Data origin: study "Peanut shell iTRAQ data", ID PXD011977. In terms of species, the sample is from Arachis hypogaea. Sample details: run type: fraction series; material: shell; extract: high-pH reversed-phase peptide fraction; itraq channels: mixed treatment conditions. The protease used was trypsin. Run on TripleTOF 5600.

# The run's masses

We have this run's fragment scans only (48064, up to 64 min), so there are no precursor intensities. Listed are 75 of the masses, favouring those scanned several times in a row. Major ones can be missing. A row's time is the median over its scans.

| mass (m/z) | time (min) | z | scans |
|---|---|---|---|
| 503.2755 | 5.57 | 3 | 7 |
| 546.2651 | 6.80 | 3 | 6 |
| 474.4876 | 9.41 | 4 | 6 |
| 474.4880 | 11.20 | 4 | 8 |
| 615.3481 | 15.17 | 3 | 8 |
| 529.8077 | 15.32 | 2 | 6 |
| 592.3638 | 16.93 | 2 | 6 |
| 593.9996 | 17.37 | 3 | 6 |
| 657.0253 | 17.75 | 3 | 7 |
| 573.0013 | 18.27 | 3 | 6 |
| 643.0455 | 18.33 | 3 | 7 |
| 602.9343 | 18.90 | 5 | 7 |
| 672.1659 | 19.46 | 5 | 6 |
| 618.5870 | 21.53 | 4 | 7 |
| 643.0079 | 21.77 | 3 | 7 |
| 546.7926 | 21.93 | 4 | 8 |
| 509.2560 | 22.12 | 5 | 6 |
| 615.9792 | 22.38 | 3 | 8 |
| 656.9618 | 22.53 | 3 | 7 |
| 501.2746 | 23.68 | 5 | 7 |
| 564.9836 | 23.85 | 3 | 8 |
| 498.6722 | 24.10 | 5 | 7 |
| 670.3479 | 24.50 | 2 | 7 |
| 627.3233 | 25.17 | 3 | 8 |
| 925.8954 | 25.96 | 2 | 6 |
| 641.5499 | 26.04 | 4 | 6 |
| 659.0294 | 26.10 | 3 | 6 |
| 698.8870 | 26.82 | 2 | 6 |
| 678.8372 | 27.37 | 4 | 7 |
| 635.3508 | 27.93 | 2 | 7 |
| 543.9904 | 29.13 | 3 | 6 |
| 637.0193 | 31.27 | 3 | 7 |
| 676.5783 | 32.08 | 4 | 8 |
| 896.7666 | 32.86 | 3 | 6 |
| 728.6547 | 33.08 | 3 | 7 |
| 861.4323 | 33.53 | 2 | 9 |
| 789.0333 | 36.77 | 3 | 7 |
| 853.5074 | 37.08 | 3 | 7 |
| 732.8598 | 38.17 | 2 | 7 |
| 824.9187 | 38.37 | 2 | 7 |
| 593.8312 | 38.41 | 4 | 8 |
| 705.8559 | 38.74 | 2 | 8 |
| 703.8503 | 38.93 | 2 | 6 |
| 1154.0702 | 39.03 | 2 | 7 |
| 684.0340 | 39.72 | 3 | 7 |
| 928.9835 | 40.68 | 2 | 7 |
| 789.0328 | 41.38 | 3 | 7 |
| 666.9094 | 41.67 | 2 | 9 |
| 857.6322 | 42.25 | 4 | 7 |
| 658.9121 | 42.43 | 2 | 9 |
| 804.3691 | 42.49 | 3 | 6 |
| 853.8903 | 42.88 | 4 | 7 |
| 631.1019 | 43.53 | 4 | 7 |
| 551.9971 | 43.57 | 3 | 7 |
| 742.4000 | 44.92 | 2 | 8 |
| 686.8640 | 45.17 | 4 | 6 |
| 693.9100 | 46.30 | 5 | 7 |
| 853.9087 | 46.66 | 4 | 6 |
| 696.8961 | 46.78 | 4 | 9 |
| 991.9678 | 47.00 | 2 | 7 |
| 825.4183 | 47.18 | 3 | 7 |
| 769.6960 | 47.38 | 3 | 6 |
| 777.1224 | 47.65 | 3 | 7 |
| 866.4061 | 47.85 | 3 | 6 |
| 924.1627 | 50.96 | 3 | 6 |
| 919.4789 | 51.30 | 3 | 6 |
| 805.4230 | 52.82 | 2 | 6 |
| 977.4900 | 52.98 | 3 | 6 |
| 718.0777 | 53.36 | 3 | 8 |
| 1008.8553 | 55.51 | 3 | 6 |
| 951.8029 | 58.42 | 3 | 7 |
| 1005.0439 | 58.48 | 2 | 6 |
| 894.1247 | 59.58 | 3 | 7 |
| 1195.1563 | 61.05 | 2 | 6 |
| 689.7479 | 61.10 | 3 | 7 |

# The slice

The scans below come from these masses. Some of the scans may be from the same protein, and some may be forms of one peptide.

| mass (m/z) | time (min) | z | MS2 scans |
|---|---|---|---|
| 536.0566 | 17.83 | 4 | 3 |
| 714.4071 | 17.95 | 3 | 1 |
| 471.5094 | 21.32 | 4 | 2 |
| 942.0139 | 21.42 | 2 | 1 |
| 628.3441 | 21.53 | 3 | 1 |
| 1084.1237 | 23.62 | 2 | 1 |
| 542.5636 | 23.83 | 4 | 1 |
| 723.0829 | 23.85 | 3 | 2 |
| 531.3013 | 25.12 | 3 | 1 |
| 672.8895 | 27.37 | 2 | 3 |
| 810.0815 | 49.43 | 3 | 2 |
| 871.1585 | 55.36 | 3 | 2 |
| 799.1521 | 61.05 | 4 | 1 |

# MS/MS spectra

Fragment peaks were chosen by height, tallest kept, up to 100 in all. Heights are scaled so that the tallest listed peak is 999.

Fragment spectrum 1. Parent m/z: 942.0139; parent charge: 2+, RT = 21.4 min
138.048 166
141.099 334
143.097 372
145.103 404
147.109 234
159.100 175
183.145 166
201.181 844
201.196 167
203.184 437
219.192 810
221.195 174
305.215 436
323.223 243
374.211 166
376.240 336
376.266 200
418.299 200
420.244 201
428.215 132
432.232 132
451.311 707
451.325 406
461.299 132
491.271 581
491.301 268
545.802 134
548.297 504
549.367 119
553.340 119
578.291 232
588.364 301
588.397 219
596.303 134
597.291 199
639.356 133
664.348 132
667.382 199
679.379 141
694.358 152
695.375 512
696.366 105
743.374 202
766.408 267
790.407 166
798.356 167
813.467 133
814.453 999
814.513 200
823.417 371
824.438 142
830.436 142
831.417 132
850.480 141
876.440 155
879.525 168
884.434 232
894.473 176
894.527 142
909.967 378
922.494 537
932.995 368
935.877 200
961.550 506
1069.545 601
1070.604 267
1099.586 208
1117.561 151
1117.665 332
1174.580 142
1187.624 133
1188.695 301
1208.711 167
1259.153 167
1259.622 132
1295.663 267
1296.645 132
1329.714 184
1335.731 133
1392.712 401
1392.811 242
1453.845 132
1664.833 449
Hits:
1. (+304.21)-ADGFAGVFPEHK(+304.21), 99%
From: Plasma membrane ATPase (Ahy_B01g057026, A0A445B027)
Annotation: y1 451.33 | y5 961.55 | y9 1335.73 | b2 491.27 | b3 548.30 | b4 695.38 | b5 766.41 | b6 823.42 | b7 922.49 | b8 1069.55 | b10 1295.66 | precursor-H2O 2+ 933.00 | cleaved tag 305.22

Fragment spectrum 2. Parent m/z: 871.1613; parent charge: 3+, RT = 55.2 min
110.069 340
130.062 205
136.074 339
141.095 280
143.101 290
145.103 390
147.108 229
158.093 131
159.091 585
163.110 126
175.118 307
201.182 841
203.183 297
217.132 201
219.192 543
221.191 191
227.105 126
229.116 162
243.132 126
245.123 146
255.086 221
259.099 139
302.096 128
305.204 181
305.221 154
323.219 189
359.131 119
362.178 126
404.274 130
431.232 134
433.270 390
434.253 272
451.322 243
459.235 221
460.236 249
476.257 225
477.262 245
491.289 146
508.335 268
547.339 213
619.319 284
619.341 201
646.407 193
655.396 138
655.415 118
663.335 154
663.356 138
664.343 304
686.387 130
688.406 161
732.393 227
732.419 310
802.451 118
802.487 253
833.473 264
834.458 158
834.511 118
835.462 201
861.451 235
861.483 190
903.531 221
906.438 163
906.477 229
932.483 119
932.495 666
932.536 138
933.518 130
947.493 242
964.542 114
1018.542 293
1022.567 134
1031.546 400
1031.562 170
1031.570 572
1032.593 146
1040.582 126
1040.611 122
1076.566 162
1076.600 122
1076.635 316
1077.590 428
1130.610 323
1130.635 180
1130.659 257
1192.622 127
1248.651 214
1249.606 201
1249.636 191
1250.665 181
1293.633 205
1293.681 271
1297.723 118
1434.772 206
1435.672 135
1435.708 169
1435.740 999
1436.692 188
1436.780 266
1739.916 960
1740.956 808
Hits:
1. (+304.21)-QGEIEAVVIATGVHTFFGK(+304.21), 99%
From: Plasma membrane ATPase (Ahy_B01g057026, A0A445B027)
Annotation: y1 451.32 | y2 508.34 | y3 655.42 | y4 802.49 | y5 903.53 | y6 1040.58 | y9 1297.72 | b1 433.27 | b3 619.34 | b4 732.42 | b5 861.45 | b6 932.50 | b7 1031.57 | b8 1130.64 | y6-H2O 1022.57 | a5 833.47 | H immonium 110.07

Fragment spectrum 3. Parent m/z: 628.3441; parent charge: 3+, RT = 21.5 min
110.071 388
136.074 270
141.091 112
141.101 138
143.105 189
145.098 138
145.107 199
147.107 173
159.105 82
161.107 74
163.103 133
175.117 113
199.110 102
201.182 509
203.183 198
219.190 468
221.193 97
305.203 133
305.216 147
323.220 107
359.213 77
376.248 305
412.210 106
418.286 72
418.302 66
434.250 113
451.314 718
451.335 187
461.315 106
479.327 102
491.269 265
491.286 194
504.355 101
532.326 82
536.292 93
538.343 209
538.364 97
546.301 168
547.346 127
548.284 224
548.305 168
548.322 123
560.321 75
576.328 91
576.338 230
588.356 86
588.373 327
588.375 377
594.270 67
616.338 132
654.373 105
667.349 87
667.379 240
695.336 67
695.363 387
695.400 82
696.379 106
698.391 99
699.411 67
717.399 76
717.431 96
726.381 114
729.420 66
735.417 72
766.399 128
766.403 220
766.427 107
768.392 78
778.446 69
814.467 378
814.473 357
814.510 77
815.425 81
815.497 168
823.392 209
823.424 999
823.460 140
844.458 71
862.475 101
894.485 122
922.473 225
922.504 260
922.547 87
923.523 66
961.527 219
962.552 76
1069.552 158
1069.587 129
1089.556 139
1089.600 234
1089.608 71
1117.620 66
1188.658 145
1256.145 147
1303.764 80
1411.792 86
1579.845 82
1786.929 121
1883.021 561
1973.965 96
Same neutral mass as scan 1, in a different charge state and at about the same time. Shared peaks include that scan's b2, b3, b4, b5, b6, b7, b8 and y1.
Hits:
1. (+304.21)-ADGFAGVFPEHK(+304.21), 99%
From: Plasma membrane ATPase (Ahy_B01g057026, A0A445B027)
Annotation: y1 451.31 | y2 588.38 | y3 717.43 | y3 2+ 359.21 | y4 814.47 | y5 961.53 | y7 1117.62 | y8 1188.66 | b1 376.25 | b2 491.27 | b3 548.31 | b4 695.36 | b5 766.40 | b6 823.42 | b7 922.50 | b8 1069.55 | y3-H2O 699.41 | precursor 1883.02 | H immonium 110.07

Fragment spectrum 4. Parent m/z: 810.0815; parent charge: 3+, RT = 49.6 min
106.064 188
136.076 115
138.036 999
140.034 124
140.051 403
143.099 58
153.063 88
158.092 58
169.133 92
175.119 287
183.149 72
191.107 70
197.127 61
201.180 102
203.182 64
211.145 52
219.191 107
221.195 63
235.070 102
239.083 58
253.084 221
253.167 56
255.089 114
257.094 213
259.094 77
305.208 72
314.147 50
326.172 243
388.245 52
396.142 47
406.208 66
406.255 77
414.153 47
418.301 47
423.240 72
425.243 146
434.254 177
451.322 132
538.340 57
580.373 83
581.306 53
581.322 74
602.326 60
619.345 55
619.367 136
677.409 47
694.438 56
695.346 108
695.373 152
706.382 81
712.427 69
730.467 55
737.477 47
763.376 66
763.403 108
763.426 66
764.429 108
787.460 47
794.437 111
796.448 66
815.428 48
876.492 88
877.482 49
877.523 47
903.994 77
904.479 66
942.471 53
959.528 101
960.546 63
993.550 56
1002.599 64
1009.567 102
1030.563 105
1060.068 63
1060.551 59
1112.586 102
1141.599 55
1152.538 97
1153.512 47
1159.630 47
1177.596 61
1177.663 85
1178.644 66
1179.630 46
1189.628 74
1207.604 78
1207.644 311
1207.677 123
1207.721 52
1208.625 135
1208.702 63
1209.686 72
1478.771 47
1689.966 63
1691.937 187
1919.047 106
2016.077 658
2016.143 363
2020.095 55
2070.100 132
Hits:
1. (+304.21)-EFNVNEDVFANDSIELLR, 90%
From: poly(A)-specific ribonuclease (Ahy_B09g094639, A0A444XC14)
Annotation: y1 175.12 | y7 2+ 423.24 | y8 959.53 | y9 1030.56 | b1 434.25 | b2 581.32 | b3 695.37 | b4 794.44 | b7 1152.54 | y1-NH3 158.09 | y6-H2O 712.43 | y10-H2O 1159.63 | a1 406.26

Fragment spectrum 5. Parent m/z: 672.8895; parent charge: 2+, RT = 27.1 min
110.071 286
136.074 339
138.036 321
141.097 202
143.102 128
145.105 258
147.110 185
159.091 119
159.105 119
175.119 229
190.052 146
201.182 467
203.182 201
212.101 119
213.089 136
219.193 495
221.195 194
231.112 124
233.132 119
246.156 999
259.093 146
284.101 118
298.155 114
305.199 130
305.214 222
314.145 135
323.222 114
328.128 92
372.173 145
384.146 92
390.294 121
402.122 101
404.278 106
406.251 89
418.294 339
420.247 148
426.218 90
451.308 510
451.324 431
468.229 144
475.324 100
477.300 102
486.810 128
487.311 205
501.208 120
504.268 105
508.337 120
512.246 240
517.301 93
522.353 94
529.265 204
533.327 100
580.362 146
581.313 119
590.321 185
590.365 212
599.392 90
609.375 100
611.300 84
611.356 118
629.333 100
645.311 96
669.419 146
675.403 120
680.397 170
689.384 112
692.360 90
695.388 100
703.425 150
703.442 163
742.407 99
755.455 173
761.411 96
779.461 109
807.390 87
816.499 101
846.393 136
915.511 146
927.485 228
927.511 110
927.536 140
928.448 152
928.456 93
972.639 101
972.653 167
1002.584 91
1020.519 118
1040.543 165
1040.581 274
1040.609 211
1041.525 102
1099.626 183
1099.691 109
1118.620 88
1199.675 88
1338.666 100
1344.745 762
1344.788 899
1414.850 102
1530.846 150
Hits:
1. (+304.21)-LGDIIPADAR, 99%
From: Plasma membrane ATPase (Ahy_B01g057026, A0A445B027)
Annotation: y1 175.12 | y2 246.16 | y5 529.27 | y7 755.46 | y9 927.49 | b1 418.29 | b2 475.32 | b4 703.43 | b5 816.50 | b8 1099.63 | y5-NH3 512.25 | a1 390.29 | cleaved tag 305.21

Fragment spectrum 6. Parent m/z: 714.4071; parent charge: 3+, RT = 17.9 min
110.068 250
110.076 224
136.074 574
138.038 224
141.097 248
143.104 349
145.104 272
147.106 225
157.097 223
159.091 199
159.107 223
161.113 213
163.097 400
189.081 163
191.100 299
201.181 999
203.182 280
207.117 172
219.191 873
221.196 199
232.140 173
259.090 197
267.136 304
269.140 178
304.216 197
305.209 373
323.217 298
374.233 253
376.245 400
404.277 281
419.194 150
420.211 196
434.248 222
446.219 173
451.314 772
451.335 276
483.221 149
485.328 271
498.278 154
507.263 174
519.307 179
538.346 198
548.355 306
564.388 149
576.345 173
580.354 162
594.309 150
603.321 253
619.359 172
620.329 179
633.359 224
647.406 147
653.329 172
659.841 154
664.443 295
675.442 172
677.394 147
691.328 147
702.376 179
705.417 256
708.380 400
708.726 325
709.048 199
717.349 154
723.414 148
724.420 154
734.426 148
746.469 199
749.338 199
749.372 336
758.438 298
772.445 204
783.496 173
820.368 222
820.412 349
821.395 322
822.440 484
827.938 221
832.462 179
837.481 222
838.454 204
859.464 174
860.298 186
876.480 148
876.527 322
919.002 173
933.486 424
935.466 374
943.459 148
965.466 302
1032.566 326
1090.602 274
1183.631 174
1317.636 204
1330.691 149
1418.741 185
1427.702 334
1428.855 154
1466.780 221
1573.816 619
Hits:
1. (+304.21)-SLAVAYQEVPDGRK(+304.21), 90%
From: Plasma membrane ATPase (Ahy_B01g057026, A0A445B027)
Annotation: y1 451.31 | y2 2+ 304.22 | y3 664.44 | y5 876.53 | y10 1466.78 | b4 675.44 | b5 746.47 | y3-NH3 647.41 | precursor-NH3 3+ 708.73 | Y immonium 136.07

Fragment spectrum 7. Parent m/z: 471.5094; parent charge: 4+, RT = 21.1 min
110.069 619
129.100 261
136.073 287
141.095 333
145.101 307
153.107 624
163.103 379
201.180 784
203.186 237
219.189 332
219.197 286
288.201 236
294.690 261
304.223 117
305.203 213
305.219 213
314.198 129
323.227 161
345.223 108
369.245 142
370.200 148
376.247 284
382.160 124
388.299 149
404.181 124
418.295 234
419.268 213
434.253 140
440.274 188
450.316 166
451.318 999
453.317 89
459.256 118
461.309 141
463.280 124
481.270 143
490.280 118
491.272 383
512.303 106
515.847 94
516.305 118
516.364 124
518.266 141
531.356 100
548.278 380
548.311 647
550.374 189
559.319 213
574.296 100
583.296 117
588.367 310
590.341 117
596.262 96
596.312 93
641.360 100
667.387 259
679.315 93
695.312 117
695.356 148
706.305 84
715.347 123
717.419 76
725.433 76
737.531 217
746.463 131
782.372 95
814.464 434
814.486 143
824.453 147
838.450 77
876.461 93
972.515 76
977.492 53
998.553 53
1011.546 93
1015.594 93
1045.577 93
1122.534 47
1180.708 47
The same neutral mass as scan 3, in a different charge state and at about the same time. The peaks in common include scan 3's b1, b2, b4, y1, y2, y3 and y4.
Hits:
1. (+304.21)-ADGFAGVFPEHK(+304.21), 99%
From: Plasma membrane ATPase (Ahy_B01g057026, A0A445B027)
Annotation: y1 451.32 | y2 588.37 | y2 2+ 294.69 | y3 717.42 | y4 814.46 | y5 2+ 481.27 | y7 2+ 559.32 | b1 376.25 | b2 491.27 | b4 695.36 | a2 463.28 | H immonium 110.07

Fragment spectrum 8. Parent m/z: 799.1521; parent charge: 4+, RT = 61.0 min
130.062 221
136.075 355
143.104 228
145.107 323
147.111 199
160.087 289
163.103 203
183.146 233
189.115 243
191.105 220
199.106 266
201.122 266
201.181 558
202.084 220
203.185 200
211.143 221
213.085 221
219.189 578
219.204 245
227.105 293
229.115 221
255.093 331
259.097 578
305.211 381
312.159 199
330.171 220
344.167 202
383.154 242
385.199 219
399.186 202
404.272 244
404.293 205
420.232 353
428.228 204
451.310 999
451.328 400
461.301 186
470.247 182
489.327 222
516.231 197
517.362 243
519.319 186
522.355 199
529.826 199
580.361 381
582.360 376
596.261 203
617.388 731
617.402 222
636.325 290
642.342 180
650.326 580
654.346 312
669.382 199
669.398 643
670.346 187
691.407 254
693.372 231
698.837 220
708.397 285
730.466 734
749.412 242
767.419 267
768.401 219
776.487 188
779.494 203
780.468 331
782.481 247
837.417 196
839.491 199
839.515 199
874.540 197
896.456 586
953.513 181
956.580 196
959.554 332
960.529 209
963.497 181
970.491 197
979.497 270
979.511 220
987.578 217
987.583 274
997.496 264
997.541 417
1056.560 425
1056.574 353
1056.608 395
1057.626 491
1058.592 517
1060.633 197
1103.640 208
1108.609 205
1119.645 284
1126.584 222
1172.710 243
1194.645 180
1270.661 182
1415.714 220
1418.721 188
Hits:
1. (+304.21)-DFSLETFNSSLVEFADTM(+15.99)GISMK(+304.21), 90%
From: Metallo-beta-lactamase domain-containing protein (Ahy_B09g099869, A0A444XV60)
Annotation: y1 451.31 | y2 582.36 | y3 669.40 | y4 782.48 | y5 839.49 | b1 420.23 | b3 654.35 | b4 767.42 | b5 896.46 | b6 997.50 | b3-H2O 636.33 | b4-H2O 749.41 | b6-H2O 979.50 | b7-H2O 1126.58 | cleaved tag 305.21

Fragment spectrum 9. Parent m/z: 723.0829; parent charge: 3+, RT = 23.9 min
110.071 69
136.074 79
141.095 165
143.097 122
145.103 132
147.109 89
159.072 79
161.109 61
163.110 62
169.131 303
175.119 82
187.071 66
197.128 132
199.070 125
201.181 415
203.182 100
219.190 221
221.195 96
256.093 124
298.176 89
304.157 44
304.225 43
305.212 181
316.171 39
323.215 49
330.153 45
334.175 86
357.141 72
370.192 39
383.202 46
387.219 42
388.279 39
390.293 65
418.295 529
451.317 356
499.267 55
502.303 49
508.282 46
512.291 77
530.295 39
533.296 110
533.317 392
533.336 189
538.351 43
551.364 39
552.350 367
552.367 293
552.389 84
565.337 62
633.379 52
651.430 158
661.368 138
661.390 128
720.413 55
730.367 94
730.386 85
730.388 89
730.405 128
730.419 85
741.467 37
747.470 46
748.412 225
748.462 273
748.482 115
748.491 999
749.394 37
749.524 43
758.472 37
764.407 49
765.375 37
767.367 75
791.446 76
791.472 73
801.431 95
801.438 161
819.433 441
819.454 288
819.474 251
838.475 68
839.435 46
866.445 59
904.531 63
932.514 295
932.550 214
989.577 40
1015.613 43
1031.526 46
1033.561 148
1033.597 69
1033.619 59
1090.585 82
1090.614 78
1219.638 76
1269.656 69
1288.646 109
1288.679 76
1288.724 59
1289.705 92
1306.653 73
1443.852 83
Hits:
1. (+304.21)-IDQSALTGESLPVTK(+304.21), 99%
From: Plasma membrane ATPase (Ahy_B01g057026, A0A445B027)
Annotation: y1 451.32 | y2 552.37 | y3 651.43 | y4 748.49 | b1 418.30 | b2 533.32 | b3 661.39 | b4 748.41 | b5 819.45 | b6 932.55 | b7 1033.60 | b8 1090.61 | b9 1219.64 | b10 1306.65 | b4-H2O 730.41 | b5-H2O 801.44 | b10-H2O 1288.68 | a3 633.38 | int. SLP 298.18 | cleaved tag 305.21

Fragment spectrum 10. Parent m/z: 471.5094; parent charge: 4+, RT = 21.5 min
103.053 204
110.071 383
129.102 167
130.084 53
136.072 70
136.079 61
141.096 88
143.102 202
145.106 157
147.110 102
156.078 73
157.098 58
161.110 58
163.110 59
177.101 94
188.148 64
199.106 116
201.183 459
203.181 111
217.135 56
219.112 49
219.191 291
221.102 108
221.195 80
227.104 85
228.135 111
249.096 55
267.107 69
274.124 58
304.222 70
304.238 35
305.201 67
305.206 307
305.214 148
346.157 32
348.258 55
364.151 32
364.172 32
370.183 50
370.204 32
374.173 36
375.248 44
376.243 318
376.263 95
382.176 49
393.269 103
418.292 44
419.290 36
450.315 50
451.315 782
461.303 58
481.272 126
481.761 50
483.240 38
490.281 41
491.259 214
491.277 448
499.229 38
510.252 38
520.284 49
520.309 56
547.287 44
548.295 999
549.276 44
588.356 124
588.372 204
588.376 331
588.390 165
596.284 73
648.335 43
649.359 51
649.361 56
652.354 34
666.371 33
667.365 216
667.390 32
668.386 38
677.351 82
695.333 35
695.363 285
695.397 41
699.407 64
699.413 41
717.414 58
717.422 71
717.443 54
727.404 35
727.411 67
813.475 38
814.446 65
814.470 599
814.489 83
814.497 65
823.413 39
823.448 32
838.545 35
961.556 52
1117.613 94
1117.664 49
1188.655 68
The same precursor as scan 7 and at about the same time. Recurring here: scan 7's b1, b2, b4, y1, y2, y3, y4 and y5 2+.
Hits:
1. (+304.21)-ADGFAGVFPEHK(+304.21), 99%
From: Plasma membrane ATPase (Ahy_B01g057026, A0A445B027)
Annotation: y1 451.32 | y2 588.38 | y3 717.42 | y4 814.47 | y5 961.56 | y5 2+ 481.27 | y7 1117.61 | y8 1188.66 | b1 376.24 | b2 491.28 | b3 548.30 | b4 695.36 | b6 823.41 | y3-H2O 699.41 | b4-H2O 677.35 | a1 348.26 | a3 520.31 | a4 667.37 | int. GV-CO 129.10 | int. GV 157.10 | int. FA 219.11 | int. AGV 228.14 | int. EH-H2O 249.10 | int. EH 267.11 | H immonium 110.07

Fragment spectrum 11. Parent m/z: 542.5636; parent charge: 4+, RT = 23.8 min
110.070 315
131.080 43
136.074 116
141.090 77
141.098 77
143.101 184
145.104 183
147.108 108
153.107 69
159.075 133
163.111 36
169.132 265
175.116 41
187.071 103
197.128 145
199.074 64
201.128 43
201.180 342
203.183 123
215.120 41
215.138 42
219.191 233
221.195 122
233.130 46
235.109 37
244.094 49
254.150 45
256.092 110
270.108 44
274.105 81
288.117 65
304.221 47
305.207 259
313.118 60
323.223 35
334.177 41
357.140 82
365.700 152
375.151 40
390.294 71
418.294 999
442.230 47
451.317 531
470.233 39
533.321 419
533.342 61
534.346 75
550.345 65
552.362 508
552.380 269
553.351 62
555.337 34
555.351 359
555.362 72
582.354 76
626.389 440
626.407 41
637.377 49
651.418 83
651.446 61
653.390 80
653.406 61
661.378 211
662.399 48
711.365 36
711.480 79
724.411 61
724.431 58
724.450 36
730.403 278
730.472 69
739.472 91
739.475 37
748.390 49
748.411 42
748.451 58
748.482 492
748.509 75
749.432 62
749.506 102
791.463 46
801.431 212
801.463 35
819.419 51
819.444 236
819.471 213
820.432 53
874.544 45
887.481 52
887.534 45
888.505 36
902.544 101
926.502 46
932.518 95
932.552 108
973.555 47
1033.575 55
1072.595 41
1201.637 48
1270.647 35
Same neutral mass as scan 9, in a different charge state and at about the same time. The peaks in common include scan 9's b2, b3, b4, b5, b7, y1, y2 and y4.
Hits:
1. (+304.21)-IDQSALTGESLPVTK(+304.21), 99%
From: Plasma membrane ATPase (Ahy_B01g057026, A0A445B027)
Annotation: y1 451.32 | y2 552.36 | y4 748.48 | b1 418.29 | b2 533.32 | b3 661.38 | b4 748.41 | b5 819.44 | b6 932.52 | b7 1033.58 | y2-H2O 534.35 | y4-H2O 730.47 | b4-H2O 730.40 | b5-H2O 801.43 | b8-H2O 1072.60 | b9-H2O 1201.64 | a1 390.29 | int. TGE-H2O 270.11 | int. TGE 288.12 | int. TGES 375.15

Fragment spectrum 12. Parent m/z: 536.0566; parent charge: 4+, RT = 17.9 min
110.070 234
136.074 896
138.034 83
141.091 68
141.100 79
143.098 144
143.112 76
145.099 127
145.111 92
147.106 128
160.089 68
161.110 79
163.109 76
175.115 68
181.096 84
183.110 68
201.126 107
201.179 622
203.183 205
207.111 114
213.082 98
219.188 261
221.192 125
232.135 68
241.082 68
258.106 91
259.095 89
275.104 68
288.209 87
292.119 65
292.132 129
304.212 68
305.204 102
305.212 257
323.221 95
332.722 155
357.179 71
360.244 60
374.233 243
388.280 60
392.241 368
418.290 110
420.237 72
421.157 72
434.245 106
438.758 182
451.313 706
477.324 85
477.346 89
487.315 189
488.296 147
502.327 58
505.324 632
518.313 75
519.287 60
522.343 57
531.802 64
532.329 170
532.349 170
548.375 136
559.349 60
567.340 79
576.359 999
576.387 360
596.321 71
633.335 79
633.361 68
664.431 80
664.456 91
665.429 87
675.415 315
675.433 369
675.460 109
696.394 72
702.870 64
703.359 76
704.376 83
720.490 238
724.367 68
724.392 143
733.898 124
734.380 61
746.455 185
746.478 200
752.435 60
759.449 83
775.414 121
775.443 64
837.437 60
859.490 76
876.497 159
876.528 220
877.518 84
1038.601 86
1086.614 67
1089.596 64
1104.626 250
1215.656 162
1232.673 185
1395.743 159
Same neutral mass as scan 6, in a different charge state and at about the same time. Recurring here: scan 6's b4, b5, y1, y2 2+, y3 and y5.
Hits:
1. (+304.21)-SLAVAYQEVPDGRK(+304.21), 99%
From: Plasma membrane ATPase (Ahy_B01g057026, A0A445B027)
Annotation: y1 451.31 | y2 2+ 304.21 | y3 664.43 | y3 2+ 332.72 | y5 876.53 | y5 2+ 438.76 | y6 2+ 488.30 | y7 1104.63 | y8 1232.67 | y9 1395.74 | y10 2+ 733.90 | b1 392.24 | b2 505.32 | b3 576.36 | b4 675.43 | b5 746.48 | y5-NH3 859.49 | y7-H2O 1086.61 | y8-NH3 1215.66 | b2-H2O 487.32 | b13-NH3 2+ 837.44 | a2 477.32 | a3 548.38 | precursor-NH3 4+ 531.80 | int. QE 258.11 | Y immonium 136.07 | cleaved tag 305.21

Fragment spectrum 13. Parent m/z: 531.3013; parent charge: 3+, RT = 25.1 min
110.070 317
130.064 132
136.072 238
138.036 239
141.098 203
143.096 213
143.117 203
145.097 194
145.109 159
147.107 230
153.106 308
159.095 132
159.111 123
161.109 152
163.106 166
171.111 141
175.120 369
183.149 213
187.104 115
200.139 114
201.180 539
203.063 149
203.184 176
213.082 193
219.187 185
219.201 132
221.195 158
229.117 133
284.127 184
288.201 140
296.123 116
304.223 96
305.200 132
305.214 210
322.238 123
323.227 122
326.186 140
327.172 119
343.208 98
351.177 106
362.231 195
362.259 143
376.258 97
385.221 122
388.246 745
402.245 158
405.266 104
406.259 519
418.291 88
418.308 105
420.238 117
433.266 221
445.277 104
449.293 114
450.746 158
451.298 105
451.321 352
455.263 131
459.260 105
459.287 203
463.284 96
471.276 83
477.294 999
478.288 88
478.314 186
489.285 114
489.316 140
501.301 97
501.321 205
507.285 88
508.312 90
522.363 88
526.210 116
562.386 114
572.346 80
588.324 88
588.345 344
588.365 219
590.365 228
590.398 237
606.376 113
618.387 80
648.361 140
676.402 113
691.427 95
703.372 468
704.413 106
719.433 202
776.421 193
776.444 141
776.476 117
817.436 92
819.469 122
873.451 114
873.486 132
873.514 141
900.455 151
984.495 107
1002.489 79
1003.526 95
Hits:
1. (+304.21)-TAIEGLDSVNLR, 99%
From: Inositol-tetrakisphosphate 1-kinase (Ahy_A01g001989, A0A445EPW6)
Annotation: y1 175.12 | y2 288.20 | y3 402.25 | y4 501.32 | y5 588.35 | y6 703.37 | y8 873.49 | b1 406.26 | b2 477.29 | b4 719.43 | b5 776.44 | y3-NH3 385.22 | y9-H2O 984.50 | b2-H2O 459.29 | a3 562.39 | a4 691.43 | cleaved tag 305.21

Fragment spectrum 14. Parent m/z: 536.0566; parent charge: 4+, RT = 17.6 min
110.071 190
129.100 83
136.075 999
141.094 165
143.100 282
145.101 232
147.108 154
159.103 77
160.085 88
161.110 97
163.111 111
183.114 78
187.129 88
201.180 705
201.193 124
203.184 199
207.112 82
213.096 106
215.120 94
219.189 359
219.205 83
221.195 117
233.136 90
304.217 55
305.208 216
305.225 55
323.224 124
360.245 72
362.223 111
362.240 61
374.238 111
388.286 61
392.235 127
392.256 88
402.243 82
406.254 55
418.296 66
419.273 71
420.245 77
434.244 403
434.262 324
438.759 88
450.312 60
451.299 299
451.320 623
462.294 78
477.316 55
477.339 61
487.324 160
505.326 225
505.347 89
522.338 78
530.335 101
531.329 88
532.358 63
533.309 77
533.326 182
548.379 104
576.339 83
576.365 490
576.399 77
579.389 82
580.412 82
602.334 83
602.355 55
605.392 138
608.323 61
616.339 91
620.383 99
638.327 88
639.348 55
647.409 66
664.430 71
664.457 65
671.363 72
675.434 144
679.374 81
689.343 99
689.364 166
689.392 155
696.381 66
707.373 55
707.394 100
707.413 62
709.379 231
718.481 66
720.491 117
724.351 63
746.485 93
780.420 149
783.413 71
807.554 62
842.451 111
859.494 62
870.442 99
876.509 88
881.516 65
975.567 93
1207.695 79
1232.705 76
The same precursor as scan 12 and at about the same time. Recurring here: that scan's b3, b4, b5, y1, y2 2+, y3, y5 and y5 2+.
Hits:
1. (+304.21)-SLAVAYQEVPDGRK(+304.21), 99%
From: Plasma membrane ATPase (Ahy_B01g057026, A0A445B027)
Annotation: y1 451.32 | y2 2+ 304.22 | y3 664.43 | y5 876.51 | y5 2+ 438.76 | y8 1232.71 | b2 505.33 | b3 576.37 | b4 675.43 | b5 746.49 | y3-NH3 647.41 | y5-NH3 859.49 | y9-H2O 2+ 689.36 | b2-H2O 487.32 | a2 477.34 | a3 548.38 | Y immonium 136.08

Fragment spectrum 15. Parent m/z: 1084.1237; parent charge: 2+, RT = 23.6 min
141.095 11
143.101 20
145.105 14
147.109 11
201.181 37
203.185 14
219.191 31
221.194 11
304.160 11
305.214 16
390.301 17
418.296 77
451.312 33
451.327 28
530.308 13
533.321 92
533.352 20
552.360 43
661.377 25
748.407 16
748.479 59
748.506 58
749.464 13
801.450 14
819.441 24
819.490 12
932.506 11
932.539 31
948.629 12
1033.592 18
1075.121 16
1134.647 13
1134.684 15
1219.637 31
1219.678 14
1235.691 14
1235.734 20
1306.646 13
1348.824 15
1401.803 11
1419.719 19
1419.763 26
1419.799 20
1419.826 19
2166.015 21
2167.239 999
The same neutral mass as scan 9, at another charge and at about the same time. Shared peaks include scan 9's b4, b5, b6, b7, b9, y1, y2 and y4.
Hits:
1. (+304.21)-IDQSALTGESLPVTK(+304.21), 99%
From: Plasma membrane ATPase (Ahy_B01g057026, A0A445B027)
Annotation: y1 451.31 | y2 552.36 | y4 748.48 | y8 1134.68 | y9 1235.73 | y10 1348.82 | y11 1419.83 | b1 418.30 | b2 533.32 | b3 661.38 | b4 748.41 | b5 819.44 | b6 932.54 | b7 1033.59 | b9 1219.64 | b11 1419.76 | y7-H2O 2+ 530.31 | y11-H2O 1401.80 | b5-H2O 801.45 | a1 390.30 | precursor-H2O 2+ 1075.12 | precursor 2167.24 | cleaved tag 305.21

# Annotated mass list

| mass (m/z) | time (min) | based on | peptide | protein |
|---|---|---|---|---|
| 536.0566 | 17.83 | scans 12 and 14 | (+304.21)-SLAVAYQEVPDGRK(+304.21) | Plasma membrane ATPase (A0A445B027) |
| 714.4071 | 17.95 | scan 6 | (+304.21)-SLAVAYQEVPDGRK(+304.21) | Plasma membrane ATPase (A0A445B027) |
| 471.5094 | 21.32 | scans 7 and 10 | (+304.21)-ADGFAGVFPEHK(+304.21) | Plasma membrane ATPase (A0A445B027) |
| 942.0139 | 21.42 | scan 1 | (+304.21)-ADGFAGVFPEHK(+304.21) | Plasma membrane ATPase (A0A445B027) |
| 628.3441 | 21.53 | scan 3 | (+304.21)-ADGFAGVFPEHK(+304.21) | Plasma membrane ATPase (A0A445B027) |
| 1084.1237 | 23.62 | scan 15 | (+304.21)-IDQSALTGESLPVTK(+304.21) | Plasma membrane ATPase (A0A445B027) |
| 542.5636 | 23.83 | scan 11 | (+304.21)-IDQSALTGESLPVTK(+304.21) | Plasma membrane ATPase (A0A445B027) |
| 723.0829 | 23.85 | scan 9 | (+304.21)-IDQSALTGESLPVTK(+304.21) | Plasma membrane ATPase (A0A445B027) |
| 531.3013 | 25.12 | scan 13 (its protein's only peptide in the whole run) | (+304.21)-TAIEGLDSVNLR | Inositol-tetrakisphosphate 1-kinase (A0A445EPW6) (rests on one peptide) |
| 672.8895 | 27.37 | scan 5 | (+304.21)-LGDIIPADAR | Plasma membrane ATPase (A0A445B027) |
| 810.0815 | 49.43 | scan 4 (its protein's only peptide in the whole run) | (+304.21)-EFNVNEDVFANDSIELLR | poly(A)-specific ribonuclease (A0A444XC14) (rests on one peptide) |
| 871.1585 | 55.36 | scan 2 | (+304.21)-QGEIEAVVIATGVHTFFGK(+304.21) | Plasma membrane ATPase (A0A445B027) |
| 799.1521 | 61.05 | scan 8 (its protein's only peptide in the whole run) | (+304.21)-DFSLETFNSSLVEFADTM(+15.99)GISMK(+304.21) | Metallo-beta-lactamase domain-containing protein (A0A444XV60) (rests on one peptide) |

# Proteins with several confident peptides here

- Scans 1, 2, 3, 5, 6, 7, 9, 10, 11, 12, 14 and 15: 5 peptides of Plasma membrane ATPase (Ahy_B01g057026, A0A445B027). These scans cover residues 162-171, 180-194, 208-226, 461-474 and 562-573 of its 956 residues.